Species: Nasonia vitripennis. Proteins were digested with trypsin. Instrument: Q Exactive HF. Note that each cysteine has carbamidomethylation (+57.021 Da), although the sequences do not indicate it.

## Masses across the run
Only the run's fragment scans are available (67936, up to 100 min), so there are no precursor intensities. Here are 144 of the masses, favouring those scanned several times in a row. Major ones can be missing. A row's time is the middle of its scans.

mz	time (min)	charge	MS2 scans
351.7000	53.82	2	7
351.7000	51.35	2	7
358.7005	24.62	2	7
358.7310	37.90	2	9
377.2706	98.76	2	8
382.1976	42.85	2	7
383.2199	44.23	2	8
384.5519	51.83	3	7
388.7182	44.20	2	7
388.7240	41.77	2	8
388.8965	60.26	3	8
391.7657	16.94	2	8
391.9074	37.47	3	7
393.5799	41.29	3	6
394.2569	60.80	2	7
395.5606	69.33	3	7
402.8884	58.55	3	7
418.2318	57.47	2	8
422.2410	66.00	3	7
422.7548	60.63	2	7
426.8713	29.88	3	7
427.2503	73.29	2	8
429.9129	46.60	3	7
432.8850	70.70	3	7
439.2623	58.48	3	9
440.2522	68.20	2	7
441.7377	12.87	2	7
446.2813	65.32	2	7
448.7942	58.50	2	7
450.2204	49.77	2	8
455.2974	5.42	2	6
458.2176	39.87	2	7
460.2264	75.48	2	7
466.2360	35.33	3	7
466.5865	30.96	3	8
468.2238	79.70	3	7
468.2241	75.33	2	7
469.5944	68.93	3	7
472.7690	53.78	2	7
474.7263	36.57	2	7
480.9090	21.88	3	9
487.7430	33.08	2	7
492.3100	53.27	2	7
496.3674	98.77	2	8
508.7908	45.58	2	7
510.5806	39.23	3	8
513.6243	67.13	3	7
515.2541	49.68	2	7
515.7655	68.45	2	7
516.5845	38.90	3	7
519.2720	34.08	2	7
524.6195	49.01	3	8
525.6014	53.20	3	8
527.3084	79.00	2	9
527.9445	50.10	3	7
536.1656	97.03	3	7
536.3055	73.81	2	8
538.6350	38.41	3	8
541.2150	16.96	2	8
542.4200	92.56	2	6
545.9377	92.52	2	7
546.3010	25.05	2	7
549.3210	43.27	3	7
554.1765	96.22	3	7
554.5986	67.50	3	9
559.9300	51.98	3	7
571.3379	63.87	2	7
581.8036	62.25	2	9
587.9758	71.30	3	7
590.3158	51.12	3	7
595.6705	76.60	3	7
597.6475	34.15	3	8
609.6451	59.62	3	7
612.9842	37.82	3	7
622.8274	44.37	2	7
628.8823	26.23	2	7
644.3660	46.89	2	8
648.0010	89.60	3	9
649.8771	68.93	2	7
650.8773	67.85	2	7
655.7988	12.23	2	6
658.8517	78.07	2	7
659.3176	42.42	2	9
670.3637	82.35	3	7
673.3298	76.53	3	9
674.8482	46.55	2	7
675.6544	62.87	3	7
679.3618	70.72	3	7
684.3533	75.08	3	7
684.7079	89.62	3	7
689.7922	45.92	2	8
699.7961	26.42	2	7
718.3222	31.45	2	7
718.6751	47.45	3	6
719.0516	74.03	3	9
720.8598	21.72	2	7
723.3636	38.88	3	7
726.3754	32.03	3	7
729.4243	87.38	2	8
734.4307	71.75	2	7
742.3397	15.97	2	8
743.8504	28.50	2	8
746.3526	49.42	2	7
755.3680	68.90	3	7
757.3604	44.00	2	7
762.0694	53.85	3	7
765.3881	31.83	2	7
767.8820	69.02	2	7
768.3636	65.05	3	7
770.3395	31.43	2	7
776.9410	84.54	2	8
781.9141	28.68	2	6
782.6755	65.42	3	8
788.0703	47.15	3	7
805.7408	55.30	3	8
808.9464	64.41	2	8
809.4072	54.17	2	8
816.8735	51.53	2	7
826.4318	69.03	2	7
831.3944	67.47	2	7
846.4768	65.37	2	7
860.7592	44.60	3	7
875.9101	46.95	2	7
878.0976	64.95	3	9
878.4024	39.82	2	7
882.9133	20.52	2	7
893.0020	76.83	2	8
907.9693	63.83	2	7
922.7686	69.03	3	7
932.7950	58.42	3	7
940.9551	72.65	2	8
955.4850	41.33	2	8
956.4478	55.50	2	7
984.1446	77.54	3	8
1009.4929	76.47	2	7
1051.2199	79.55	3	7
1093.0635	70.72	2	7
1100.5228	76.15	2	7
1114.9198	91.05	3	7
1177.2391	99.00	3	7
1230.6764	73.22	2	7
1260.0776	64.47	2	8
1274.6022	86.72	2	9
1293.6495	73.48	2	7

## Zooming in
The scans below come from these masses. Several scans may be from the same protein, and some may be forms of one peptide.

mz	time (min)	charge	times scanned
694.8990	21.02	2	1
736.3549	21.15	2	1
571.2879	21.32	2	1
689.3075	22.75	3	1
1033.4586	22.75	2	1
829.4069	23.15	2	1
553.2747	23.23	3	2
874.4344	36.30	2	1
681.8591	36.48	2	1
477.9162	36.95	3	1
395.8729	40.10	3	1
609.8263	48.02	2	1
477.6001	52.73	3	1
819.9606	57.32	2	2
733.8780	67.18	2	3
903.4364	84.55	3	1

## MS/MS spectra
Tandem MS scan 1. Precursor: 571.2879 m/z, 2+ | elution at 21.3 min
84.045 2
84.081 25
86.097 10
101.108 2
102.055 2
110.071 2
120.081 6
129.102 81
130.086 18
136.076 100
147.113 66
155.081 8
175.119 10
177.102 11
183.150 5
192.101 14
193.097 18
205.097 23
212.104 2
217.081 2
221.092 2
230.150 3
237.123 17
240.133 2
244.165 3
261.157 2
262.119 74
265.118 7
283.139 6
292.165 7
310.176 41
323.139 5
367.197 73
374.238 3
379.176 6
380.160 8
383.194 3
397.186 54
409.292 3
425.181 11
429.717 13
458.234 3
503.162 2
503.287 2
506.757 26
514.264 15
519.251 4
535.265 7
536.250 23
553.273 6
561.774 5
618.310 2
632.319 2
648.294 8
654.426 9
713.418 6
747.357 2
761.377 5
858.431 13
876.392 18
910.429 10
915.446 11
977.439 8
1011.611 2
Fragment matches: 84.045 immonium E-H2O; 86.097 immonium L/I; 102.055 immonium E; 175.119 y1; 283.139 b4; 429.717 y7++; 458.234 y8++; 506.757 y9++; 519.251 y4; 535.265 y10++; 561.774 parent-H2O++; 648.294 y5; 761.377 y6; 858.431 y7; 915.446 y8
Hits:
1. AGPGPIESQER as its M+1 isotope, probability 0.90
Protein: Methyltransferase domain-containing protein (A0A7M7QCV2)

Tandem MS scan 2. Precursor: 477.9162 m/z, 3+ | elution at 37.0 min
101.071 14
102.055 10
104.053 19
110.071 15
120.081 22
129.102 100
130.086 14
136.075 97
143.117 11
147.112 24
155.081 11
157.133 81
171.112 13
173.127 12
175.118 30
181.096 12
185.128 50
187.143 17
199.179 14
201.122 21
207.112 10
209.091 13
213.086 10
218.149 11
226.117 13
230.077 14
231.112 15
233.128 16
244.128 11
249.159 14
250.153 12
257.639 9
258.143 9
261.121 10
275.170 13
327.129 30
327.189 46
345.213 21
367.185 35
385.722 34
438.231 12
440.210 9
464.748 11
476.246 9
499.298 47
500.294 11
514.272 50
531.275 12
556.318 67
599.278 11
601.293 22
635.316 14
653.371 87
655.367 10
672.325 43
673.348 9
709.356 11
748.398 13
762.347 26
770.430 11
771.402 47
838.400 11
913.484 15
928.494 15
Fragment matches: 101.071 a1; 120.081 immonium F; 136.075 immonium Y; 175.118 y1; 250.153 y4++; 327.189 y6++; 499.298 y4; 556.318 y5; 599.278 b5-NH3; 653.371 y6; 762.347 b6-NH3; 913.484 y8
Hits:
1. QFDKPYPGPNIR, probability 0.90
Protein: Methyltransferase domain-containing protein (A0A7M7QCV2)

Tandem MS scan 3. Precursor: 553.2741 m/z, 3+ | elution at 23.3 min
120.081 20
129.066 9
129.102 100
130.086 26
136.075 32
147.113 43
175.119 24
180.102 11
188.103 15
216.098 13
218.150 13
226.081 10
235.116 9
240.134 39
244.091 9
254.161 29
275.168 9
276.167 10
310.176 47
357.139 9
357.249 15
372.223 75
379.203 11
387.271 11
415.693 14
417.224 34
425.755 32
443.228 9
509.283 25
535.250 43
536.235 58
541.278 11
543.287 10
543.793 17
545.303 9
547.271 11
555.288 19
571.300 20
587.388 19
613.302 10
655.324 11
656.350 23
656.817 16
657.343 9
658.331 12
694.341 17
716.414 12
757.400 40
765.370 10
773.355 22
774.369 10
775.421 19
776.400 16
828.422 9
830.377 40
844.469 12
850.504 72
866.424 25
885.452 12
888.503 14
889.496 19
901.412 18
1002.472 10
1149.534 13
Fragment matches: 120.081 immonium F; 129.066 GA internal; 129.102 y1-H2O; 130.086 y1-NH3; 136.075 immonium Y; 147.113 y1; 218.150 y2; 244.091 DGA internal; 254.161 b2; 275.168 y3; 357.139 PGSD internal; 372.223 y4; 379.203 y7++; 415.693 b8++; 417.224 b3; 443.228 y9++; 509.283 y5; 535.250 y11-H2O++; 547.271 parent-H2O+++; 571.300 b5; 656.350 y6; 658.331 b6; 757.400 y7; 773.355 b7; 830.377 b8; 885.452 y9; 901.412 b9; 1002.472 b10; 1149.534 b11
Hits:
1. RPYPGSDGATFHPGAK, probability 0.99
Protein: Methyltransferase domain-containing protein (A0A7M7QCV2)

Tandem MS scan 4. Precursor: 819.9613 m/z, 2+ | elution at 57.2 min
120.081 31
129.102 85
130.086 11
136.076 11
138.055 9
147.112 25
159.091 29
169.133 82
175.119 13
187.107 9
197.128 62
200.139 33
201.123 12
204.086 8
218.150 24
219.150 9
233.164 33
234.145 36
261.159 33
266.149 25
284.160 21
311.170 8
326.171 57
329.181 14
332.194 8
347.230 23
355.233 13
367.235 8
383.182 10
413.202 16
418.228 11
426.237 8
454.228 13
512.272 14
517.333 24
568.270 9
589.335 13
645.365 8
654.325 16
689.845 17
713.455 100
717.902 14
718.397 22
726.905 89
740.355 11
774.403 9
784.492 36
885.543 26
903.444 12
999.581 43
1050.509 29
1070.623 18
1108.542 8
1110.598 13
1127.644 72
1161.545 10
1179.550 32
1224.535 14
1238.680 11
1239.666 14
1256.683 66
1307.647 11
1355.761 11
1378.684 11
Fragment matches: 129.102 y1-H2O; 130.086 y1-NH3; 147.112 y1; 169.133 PV-CO internal; 187.107 b2; 197.128 PV internal; 201.123 IS internal; 234.145 y2; 266.149 b3-H2O; 284.160 b3; 326.171 PVE internal; 347.230 y3; 367.235 PVGL internal; 413.202 SPVE internal; 454.228 PVEGA internal; 512.272 b5; 517.333 y5; 568.270 PVEGAN internal; 713.455 y7; 717.902 y15-H2O++; 718.397 y15-NH3++; 726.905 y15++; 784.492 y8; 885.543 y9; 999.581 y10; 1070.623 y11; 1127.644 y12; 1238.680 y13-H2O; 1239.666 y13-NH3; 1256.683 y13; 1355.761 y14
Hits:
1. VSPVEGANTAPVGLISK, probability 0.90
Protein: Methyltransferase domain-containing protein (A0A7M7QCV2)

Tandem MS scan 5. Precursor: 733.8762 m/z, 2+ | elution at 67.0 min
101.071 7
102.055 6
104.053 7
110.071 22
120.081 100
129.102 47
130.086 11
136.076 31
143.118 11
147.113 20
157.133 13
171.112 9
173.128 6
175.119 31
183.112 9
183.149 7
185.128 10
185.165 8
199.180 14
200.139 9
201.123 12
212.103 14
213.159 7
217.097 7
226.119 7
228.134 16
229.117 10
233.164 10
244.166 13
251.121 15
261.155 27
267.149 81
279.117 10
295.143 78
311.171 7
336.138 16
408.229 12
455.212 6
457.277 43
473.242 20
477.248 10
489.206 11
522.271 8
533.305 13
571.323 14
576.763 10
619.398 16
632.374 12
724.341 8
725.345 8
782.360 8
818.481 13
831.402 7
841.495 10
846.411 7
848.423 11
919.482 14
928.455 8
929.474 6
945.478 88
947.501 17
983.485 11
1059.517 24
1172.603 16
Fragment matches: 120.081 immonium F; 129.102 y1-H2O; 130.086 y1-NH3; 136.076 immonium Y; 147.113 y1; 200.139 LN-CO internal; 212.103 NP internal; 228.134 LN internal; 261.155 y2; 267.149 a2; 295.143 b2; 311.171 NPV internal; 408.229 b3; 457.277 y4; 473.242 y8++; 489.206 NPNY internal; 522.271 b4; 571.323 y5; 831.402 y7-NH3; 848.423 y7; 928.455 y8-NH3; 945.478 y8; 1059.517 y9; 1172.603 y10
Hits:
1. FFLNPNYNPVNK, probability 0.99
Protein: Methyltransferase domain-containing protein (A0A7M7QCV2)

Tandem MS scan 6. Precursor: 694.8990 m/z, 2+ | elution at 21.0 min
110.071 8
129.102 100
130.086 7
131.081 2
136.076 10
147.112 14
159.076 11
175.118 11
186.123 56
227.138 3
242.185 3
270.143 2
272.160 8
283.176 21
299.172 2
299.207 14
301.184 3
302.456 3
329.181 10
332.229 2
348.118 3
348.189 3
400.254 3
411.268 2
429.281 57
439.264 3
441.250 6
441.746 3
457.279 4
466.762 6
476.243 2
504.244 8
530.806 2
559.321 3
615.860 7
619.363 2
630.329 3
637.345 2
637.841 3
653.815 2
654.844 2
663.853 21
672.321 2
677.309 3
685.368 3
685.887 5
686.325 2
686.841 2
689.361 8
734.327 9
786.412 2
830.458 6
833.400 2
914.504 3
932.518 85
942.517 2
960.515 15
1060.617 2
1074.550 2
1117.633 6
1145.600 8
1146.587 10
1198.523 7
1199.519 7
Fragment matches: 129.102 y1-H2O; 130.086 y1-NH3; 131.081 a2; 136.076 immonium Y; 147.112 y1; 159.076 b2; 186.123 GK internal; 272.160 b3; 283.176 GKP internal; 299.207 LGK internal; 301.184 a4; 329.181 b4; 332.229 y3; 411.268 y4-H2O; 429.281 y4; 439.264 b5-H2O; 457.279 b5; 466.762 y9++; 504.244 PGSYV internal; 530.806 y10++; 559.321 y11++; 615.860 y12++; 685.887 parent-H2O++; 914.504 y9-H2O; 932.518 y9; 960.515 b10; 1060.617 y10; 1117.633 y11
Hits:
1. SALGKPGSYVPGKK, probability 0.99
Protein: Methyltransferase domain-containing protein (A0A7M7QCV2)

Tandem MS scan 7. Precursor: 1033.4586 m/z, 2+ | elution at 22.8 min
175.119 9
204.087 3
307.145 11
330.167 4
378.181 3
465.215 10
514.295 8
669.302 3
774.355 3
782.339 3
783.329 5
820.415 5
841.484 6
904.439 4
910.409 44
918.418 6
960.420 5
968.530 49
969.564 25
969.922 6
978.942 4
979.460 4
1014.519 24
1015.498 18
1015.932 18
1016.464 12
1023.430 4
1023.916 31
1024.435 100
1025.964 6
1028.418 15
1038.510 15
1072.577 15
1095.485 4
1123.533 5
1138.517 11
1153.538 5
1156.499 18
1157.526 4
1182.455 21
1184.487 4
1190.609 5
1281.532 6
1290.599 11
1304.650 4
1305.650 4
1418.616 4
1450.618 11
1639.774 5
Fragment matches: 307.145 y2; 378.181 y3; 465.215 y4; 669.302 y6; 910.409 y9; 918.418 y17++; 960.420 b18++; 1028.418 b9; 1038.510 y10; 1153.538 y11; 1156.499 b10; 1290.599 y12; 1450.618 y13
Hits:
1. ETGSQLCHDKPGSGFSACK, probability 0.99
Protein: Choline transporter-like protein (100120605, A0A7M7G4V8)

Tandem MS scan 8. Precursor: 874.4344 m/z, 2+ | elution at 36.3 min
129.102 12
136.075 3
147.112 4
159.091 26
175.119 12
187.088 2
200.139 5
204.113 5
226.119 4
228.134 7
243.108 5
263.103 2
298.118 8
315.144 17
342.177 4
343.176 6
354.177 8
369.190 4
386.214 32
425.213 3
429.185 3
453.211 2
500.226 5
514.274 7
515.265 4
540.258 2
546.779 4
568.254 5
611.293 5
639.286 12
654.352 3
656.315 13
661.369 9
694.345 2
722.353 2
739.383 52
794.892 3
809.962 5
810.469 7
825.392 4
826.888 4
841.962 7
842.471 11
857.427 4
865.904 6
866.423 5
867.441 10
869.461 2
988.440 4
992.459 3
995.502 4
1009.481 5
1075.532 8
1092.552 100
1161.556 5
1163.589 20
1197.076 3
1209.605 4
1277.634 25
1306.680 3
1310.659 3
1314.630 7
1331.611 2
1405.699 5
Fragment matches: 129.102 a2; 159.091 immonium W; 175.119 y1; 226.119 PQ internal; 243.108 QN internal; 315.144 WQ internal; 343.176 b3; 354.177 PQQ internal; 369.190 y3-NH3; 386.214 y3; 425.213 APQQ internal; 429.185 WQN internal; 500.226 WQNA internal; 514.274 y4; 546.779 y9++; 568.254 b5-NH3; 639.286 b6-NH3; 656.315 b6; 722.353 y6-NH3; 739.383 y6; 867.441 y7; 992.459 b9-NH3; 995.502 y8; 1009.481 b9; 1075.532 y9-NH3; 1092.552 y9; 1163.589 y10; 1277.634 y11; 1405.699 y12
Hits:
1. GVWQNAPQQPQQPNR, probability 0.99
Protein: Methyltransferase domain-containing protein (A0A7M7QCV2)

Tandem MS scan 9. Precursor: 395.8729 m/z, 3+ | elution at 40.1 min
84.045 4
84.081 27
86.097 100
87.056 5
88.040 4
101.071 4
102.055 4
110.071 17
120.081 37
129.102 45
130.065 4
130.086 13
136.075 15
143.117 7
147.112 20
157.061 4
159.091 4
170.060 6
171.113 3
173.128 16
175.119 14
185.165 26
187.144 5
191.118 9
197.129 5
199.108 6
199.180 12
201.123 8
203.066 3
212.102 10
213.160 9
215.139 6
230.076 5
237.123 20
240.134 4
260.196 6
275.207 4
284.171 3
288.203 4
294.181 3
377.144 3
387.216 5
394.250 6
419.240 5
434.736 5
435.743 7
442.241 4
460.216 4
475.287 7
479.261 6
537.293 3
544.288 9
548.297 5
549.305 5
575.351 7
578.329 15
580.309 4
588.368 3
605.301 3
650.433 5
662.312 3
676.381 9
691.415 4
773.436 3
Fragment matches: 84.045 immonium E-H2O; 84.081 immonium K-NH3; 102.055 immonium E; 120.081 immonium F; 159.091 immonium W; 175.119 y1; 387.216 y6++; 419.240 y3; 435.743 y7++; 676.381 y5; 773.436 y6
Hits:
1. WEPPEKPFR, probability 0.70
Protein: Methyltransferase domain-containing protein (A0A7M7QCV2), if the peptide is right

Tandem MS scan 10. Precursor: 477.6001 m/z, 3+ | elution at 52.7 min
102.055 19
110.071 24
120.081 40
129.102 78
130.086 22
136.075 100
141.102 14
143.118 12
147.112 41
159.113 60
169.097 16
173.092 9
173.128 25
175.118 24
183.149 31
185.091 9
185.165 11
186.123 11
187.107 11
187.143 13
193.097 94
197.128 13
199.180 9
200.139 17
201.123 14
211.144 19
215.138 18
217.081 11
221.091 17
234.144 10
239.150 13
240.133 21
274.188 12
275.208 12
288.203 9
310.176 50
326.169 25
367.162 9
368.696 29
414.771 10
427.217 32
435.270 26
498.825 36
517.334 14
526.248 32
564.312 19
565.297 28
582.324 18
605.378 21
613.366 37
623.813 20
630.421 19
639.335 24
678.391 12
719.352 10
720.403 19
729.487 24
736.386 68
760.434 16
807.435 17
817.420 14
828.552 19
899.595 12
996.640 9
Fragment matches: 120.081 b2-H2O++; 129.102 y1-H2O; 130.086 y1-NH3; 136.075 immonium Y; 147.112 y1; 169.097 b3-NH3++; 239.150 b2-H2O; 240.133 b2-NH3; 310.176 y2; 326.169 PLD internal; 368.696 y6++; 427.217 PLTD internal; 526.248 y4; 564.312 b5-H2O; 565.297 b5-NH3; 582.324 b5; 639.335 y5; 736.386 y6
Hits:
1. QKPLDIPLTDYK, probability 0.99
Protein: Choline transporter-like protein (100120605, A0A7M7G4V8)

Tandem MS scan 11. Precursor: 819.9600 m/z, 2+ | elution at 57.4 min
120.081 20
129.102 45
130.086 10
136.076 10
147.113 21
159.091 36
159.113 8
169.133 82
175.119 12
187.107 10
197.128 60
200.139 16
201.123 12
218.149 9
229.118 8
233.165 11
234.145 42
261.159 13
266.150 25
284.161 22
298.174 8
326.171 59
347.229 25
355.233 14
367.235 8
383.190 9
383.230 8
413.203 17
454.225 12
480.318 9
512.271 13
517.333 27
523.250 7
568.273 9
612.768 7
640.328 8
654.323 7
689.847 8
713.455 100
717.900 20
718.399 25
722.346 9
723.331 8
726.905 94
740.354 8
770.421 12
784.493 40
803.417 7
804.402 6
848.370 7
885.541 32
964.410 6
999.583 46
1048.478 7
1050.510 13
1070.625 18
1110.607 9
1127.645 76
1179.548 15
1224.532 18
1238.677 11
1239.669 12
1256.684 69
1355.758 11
The same precursor as scan 4 and at about the same time. Recurring here: that scan's y8, y9, y10, y11, y12, y13, y14 and y15++.
Fragment matches: 129.102 y1-H2O; 130.086 y1-NH3; 147.113 y1; 159.113 a2; 169.133 PV-CO internal; 187.107 b2; 197.128 PV internal; 201.123 IS internal; 229.118 VE internal; 234.145 y2; 266.150 b3-H2O; 284.161 b3; 326.171 PVE internal; 347.229 y3; 355.233 a4; 367.235 PVGL internal; 383.190 PVEG internal; 383.230 b4; 413.203 SPVE internal; 480.318 PVGLI internal; 512.271 b5; 517.333 y5; 568.273 PVEGAN internal; 640.328 b7; 713.455 y7; 717.900 y15-H2O++; 718.399 y15-NH3++; 726.905 y15++; 770.421 y16++; 784.493 y8; 885.541 y9; 999.583 y10; 1070.625 y11; 1110.607 y12-NH3; 1127.645 y12; 1238.677 y13-H2O; 1239.669 y13-NH3; 1256.684 y13; 1355.758 y14
Hits:
1. VSPVEGANTAPVGLISK, probability 0.99
Protein: Methyltransferase domain-containing protein (A0A7M7QCV2)

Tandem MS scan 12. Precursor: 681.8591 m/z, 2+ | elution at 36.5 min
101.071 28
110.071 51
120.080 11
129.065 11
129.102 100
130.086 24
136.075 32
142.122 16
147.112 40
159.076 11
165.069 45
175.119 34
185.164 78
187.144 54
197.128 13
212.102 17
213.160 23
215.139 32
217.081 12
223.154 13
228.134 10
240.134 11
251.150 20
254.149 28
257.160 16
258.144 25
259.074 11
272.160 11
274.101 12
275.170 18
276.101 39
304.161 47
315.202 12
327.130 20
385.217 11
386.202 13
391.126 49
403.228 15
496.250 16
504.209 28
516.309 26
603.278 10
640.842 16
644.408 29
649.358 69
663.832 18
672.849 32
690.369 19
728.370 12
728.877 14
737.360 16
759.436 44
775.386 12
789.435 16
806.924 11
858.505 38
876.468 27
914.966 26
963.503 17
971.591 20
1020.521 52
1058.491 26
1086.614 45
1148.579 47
Fragment matches: 129.102 y1-H2O; 130.086 y1-NH3; 147.112 y1; 187.144 a2; 197.128 b2-H2O; 215.139 b2; 254.149 b3-H2O; 272.160 b3; 672.849 parent-H2O++; 690.369 y6; 789.435 y7; 876.468 y8; 963.503 y9; 1020.521 y10; 1148.579 y12
Hits:
1. LTGAGSSVDVETVK, probability 0.99
Protein: Methyltransferase domain-containing protein (A0A7M7QCV2)
Probable co-eluting peptide: M[+15.9949]QDLVDKLQQK, 2+, precursor 681.36. Ions: 275.170 y2; 276.101 b2; 391.126 b3; 403.228 y3; 504.209 b4; 603.278 b5; 644.408 y5; 759.436 y6; 858.505 y7; 971.591 y8; 1086.614 y9

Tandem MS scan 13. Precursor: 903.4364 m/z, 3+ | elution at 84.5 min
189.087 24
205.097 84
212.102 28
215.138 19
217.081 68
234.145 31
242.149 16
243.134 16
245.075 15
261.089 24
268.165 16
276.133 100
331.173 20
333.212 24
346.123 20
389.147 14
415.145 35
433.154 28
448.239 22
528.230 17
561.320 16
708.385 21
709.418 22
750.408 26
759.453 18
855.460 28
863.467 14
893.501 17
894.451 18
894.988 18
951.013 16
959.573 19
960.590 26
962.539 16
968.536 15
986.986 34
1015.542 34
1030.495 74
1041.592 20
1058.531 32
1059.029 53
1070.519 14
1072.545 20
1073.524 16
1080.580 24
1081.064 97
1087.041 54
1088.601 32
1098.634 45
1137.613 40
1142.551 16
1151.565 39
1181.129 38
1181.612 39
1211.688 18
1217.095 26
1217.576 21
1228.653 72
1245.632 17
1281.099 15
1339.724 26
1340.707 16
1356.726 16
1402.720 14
Fragment matches: 205.097 b2; 234.145 y2; 276.133 b3; 333.212 y3; 389.147 GAME internal; 448.239 y4; 561.320 y5; 708.385 y6; 855.460 y7; 894.451 y15++; 968.536 y8; 986.986 y17++; 1030.495 y18++; 1087.041 y19++; 1142.551 y20-H2O++; 1151.565 y20++; 1217.095 y21++; 1228.653 y10; 1281.099 y23++; 1339.724 y11-NH3
Hits:
1. FGAMELSGQDNSDKPYLFFLDVSK, probability 0.99
Protein: Choline transporter-like protein (100120605, A0A7M7G4V8)

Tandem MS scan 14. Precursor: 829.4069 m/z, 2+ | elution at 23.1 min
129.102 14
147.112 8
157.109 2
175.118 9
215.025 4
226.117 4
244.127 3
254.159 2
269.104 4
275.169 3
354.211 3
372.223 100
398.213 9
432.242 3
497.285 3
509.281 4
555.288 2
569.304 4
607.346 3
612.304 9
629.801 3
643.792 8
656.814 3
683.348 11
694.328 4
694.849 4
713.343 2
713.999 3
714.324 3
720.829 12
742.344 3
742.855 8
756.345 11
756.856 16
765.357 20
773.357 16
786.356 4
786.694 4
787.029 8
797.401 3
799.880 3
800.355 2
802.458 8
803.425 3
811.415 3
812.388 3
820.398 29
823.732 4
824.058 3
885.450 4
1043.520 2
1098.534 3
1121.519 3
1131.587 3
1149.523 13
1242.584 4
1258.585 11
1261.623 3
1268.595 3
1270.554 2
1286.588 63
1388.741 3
Same neutral mass as scan 3, at another charge and at about the same time. The peaks in common include scan 3's b2, b7, b11, y1, y3, y4, y5 and y9.
Fragment matches: 129.102 y1-H2O; 147.112 y1; 226.117 PGA internal; 254.159 b2; 275.169 y3; 354.211 y4-H2O; 372.223 y4; 509.281 y5; 643.792 b12++; 720.829 b14++; 742.344 y15-H2O++; 756.345 b15++; 773.357 b7; 811.415 y8-NH3; 820.398 parent-H2O++; 885.450 y9; 1149.523 b11; 1258.585 a12; 1268.595 b12-H2O; 1286.588 b12
Hits:
1. RPYPGSDGATFHPGAK, probability 0.90
Protein: Methyltransferase domain-containing protein (A0A7M7QCV2)

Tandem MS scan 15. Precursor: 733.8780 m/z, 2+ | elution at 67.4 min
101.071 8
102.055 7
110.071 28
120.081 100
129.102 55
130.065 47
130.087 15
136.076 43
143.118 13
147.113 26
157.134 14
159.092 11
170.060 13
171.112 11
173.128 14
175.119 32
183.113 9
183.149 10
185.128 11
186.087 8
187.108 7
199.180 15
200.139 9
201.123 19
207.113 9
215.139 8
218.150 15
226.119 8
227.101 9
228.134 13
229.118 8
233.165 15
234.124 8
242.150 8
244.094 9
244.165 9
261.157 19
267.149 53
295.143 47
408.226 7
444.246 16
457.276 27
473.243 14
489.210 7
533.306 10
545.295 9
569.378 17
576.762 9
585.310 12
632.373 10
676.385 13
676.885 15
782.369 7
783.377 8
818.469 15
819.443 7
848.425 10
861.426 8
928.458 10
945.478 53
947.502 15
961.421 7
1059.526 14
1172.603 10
Same precursor as scan 5 and at about the same time. Recurring here: scan 5's y1, y2, y4, y7, y8, y8++, y9 and y10.
Fragment matches: 120.081 immonium F; 129.102 y1-H2O; 130.087 y1-NH3; 136.076 immonium Y; 147.113 y1; 200.139 LN-CO internal; 228.134 LN internal; 261.157 y2; 267.149 a2; 295.143 b2; 408.226 b3; 457.276 y4; 473.243 y8++; 489.210 NPNY internal; 848.425 y7; 928.458 y8-NH3; 945.478 y8; 1059.526 y9; 1172.603 y10
Hits:
1. FFLNPNYNPVNK, probability 0.99
Protein: Methyltransferase domain-containing protein (A0A7M7QCV2)

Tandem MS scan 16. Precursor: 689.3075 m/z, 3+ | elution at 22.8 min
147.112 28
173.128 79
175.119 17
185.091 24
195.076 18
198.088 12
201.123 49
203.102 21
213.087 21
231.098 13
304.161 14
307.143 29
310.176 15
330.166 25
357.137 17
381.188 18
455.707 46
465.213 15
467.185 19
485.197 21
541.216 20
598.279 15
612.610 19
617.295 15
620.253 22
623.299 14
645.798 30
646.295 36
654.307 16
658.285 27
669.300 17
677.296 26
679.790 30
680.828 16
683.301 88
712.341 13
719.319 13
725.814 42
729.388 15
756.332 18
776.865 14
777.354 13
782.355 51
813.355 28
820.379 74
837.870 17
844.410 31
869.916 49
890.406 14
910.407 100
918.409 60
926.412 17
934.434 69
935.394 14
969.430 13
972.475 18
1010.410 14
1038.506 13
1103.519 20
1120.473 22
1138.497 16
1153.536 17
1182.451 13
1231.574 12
Same neutral mass as scan 7, in a different charge state and at about the same time. Recurring here: that scan's y2, y4, y6, y9, y10, y11 and y17++.
Fragment matches: 147.112 y1; 203.102 a2; 213.087 b2-H2O; 231.098 b2; 307.143 y2; 357.137 b4-H2O; 381.188 HDK internal; 455.707 y9++; 465.213 y4; 485.197 b5-H2O; 541.216 CHDK internal; 598.279 b6-H2O; 612.610 y17+++; 645.798 y12++; 646.295 y18+++; 669.300 y6; 683.301 parent-H2O+++; 725.814 y13++; 756.332 y7; 782.355 y14++; 813.355 y8; 837.870 y15-NH3++; 910.407 y9; 918.409 y17++; 1038.506 y10; 1138.497 b10-H2O; 1153.536 y11
Hits:
1. ETGSQLCHDKPGSGFSACK, probability 0.99
Protein: Choline transporter-like protein (100120605, A0A7M7G4V8)

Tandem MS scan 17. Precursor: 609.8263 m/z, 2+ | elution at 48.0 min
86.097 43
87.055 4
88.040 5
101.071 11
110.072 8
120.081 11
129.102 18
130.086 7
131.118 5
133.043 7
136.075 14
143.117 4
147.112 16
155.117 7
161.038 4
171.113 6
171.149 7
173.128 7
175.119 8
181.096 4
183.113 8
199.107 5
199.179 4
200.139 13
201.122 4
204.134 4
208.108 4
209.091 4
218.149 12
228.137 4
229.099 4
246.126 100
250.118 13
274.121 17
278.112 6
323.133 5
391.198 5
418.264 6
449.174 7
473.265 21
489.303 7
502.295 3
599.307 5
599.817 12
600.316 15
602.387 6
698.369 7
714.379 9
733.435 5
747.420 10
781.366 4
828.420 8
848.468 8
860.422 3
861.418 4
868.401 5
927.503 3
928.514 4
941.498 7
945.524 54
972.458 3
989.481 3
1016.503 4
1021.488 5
Fragment matches: 86.097 immonium L/I; 129.102 y1-H2O; 130.086 y1-NH3; 133.043 a1; 143.117 GL-CO internal; 147.112 y1; 171.113 GL internal; 173.128 VT-CO internal; 181.096 PT-H2O internal; 183.113 VT-H2O internal; 199.107 PT internal; 201.122 VT internal; 246.126 a2; 274.121 b2; 473.265 y9++; 747.420 y7; 848.468 y8; 927.503 y9-H2O; 945.524 y9
Hits:
1. CIPTGLTEVTK, probability 0.90
Protein: Choline transporter-like protein (100120605, A0A7M7G4V8)
Probable co-eluting peptide: NYLNPDVEVR, 2+, precursor 609.81. Ions: 175.119 y1; 278.112 b2; 391.198 b3; 502.295 y4; 714.379 y6; 828.420 y7; 941.498 y8

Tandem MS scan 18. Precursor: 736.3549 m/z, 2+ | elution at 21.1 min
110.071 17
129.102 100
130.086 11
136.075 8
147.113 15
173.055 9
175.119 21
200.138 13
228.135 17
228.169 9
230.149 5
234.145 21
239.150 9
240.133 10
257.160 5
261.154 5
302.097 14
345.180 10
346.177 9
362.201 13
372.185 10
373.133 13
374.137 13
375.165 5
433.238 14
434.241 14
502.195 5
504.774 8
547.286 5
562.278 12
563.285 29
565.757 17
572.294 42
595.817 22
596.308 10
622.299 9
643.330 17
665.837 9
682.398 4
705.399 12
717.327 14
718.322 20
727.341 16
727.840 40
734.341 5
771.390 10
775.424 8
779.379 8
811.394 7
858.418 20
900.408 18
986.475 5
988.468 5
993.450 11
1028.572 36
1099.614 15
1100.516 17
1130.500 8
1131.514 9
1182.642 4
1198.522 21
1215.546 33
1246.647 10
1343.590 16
Fragment matches: 175.119 y1; 239.150 b2-H2O; 240.133 b2-NH3; 257.160 b2; 372.185 b3; 572.294 y4; 643.330 y5; 727.341 parent-H2O++; 727.840 parent-NH3++; 771.390 y6; 858.418 y7; 900.408 b8; 986.475 y8; 1100.516 y9; 1198.522 y10-NH3; 1215.546 y10; 1343.590 y11
Hits:
1. KQDNQSQAPWNR, probability 0.99
Protein: Methyltransferase domain-containing protein (A0A7M7QCV2)

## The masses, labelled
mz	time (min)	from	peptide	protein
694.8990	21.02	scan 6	SALGKPGSYVPGKK	Methyltransferase domain-containing protein (A0A7M7QCV2)
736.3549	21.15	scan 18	KQDNQSQAPWNR	Methyltransferase domain-containing protein (A0A7M7QCV2)
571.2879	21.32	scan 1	AGPGPIESQER as its M+1 isotope	Methyltransferase domain-containing protein (A0A7M7QCV2)
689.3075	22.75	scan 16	ETGSQLCHDKPGSGFSACK	Choline transporter-like protein (A0A7M7G4V8)
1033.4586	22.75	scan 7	ETGSQLCHDKPGSGFSACK	Choline transporter-like protein (A0A7M7G4V8)
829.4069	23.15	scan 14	RPYPGSDGATFHPGAK	Methyltransferase domain-containing protein (A0A7M7QCV2)
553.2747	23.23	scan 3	RPYPGSDGATFHPGAK	Methyltransferase domain-containing protein (A0A7M7QCV2)
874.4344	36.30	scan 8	GVWQNAPQQPQQPNR	Methyltransferase domain-containing protein (A0A7M7QCV2)
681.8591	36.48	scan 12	LTGAGSSVDVETVK	Methyltransferase domain-containing protein (A0A7M7QCV2)
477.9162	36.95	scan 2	QFDKPYPGPNIR	Methyltransferase domain-containing protein (A0A7M7QCV2)
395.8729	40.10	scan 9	WEPPEKPFR (uncertain)	Methyltransferase domain-containing protein (A0A7M7QCV2), if the peptide is right
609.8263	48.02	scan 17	CIPTGLTEVTK	Choline transporter-like protein (A0A7M7G4V8)
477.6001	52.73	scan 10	QKPLDIPLTDYK	Choline transporter-like protein (A0A7M7G4V8)
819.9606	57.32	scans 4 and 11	VSPVEGANTAPVGLISK	Methyltransferase domain-containing protein (A0A7M7QCV2)
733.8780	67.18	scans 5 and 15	FFLNPNYNPVNK	Methyltransferase domain-containing protein (A0A7M7QCV2)
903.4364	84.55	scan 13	FGAMELSGQDNSDKPYLFFLDVSK	Choline transporter-like protein (A0A7M7G4V8)

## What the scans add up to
- Scans 1, 2, 3, 4, 5, 6, 8, 11, 12, 14, 15 and 18: 9 peptides of Methyltransferase domain-containing protein (A0A7M7QCV2). These scans cover residues 793-809, 840-865, 870-885, 889-900, 947-960, 1092-1103, 1106-1116 and 1538-1552 of its 1616 residues. Scan 9 may belong here too.
- Scans 7, 10, 13, 16 and 17: 4 peptides of Choline transporter-like protein (100120605, A0A7M7G4V8). These scans cover residues 74-97, 126-144, 173-183 and 389-400 of its 675 residues.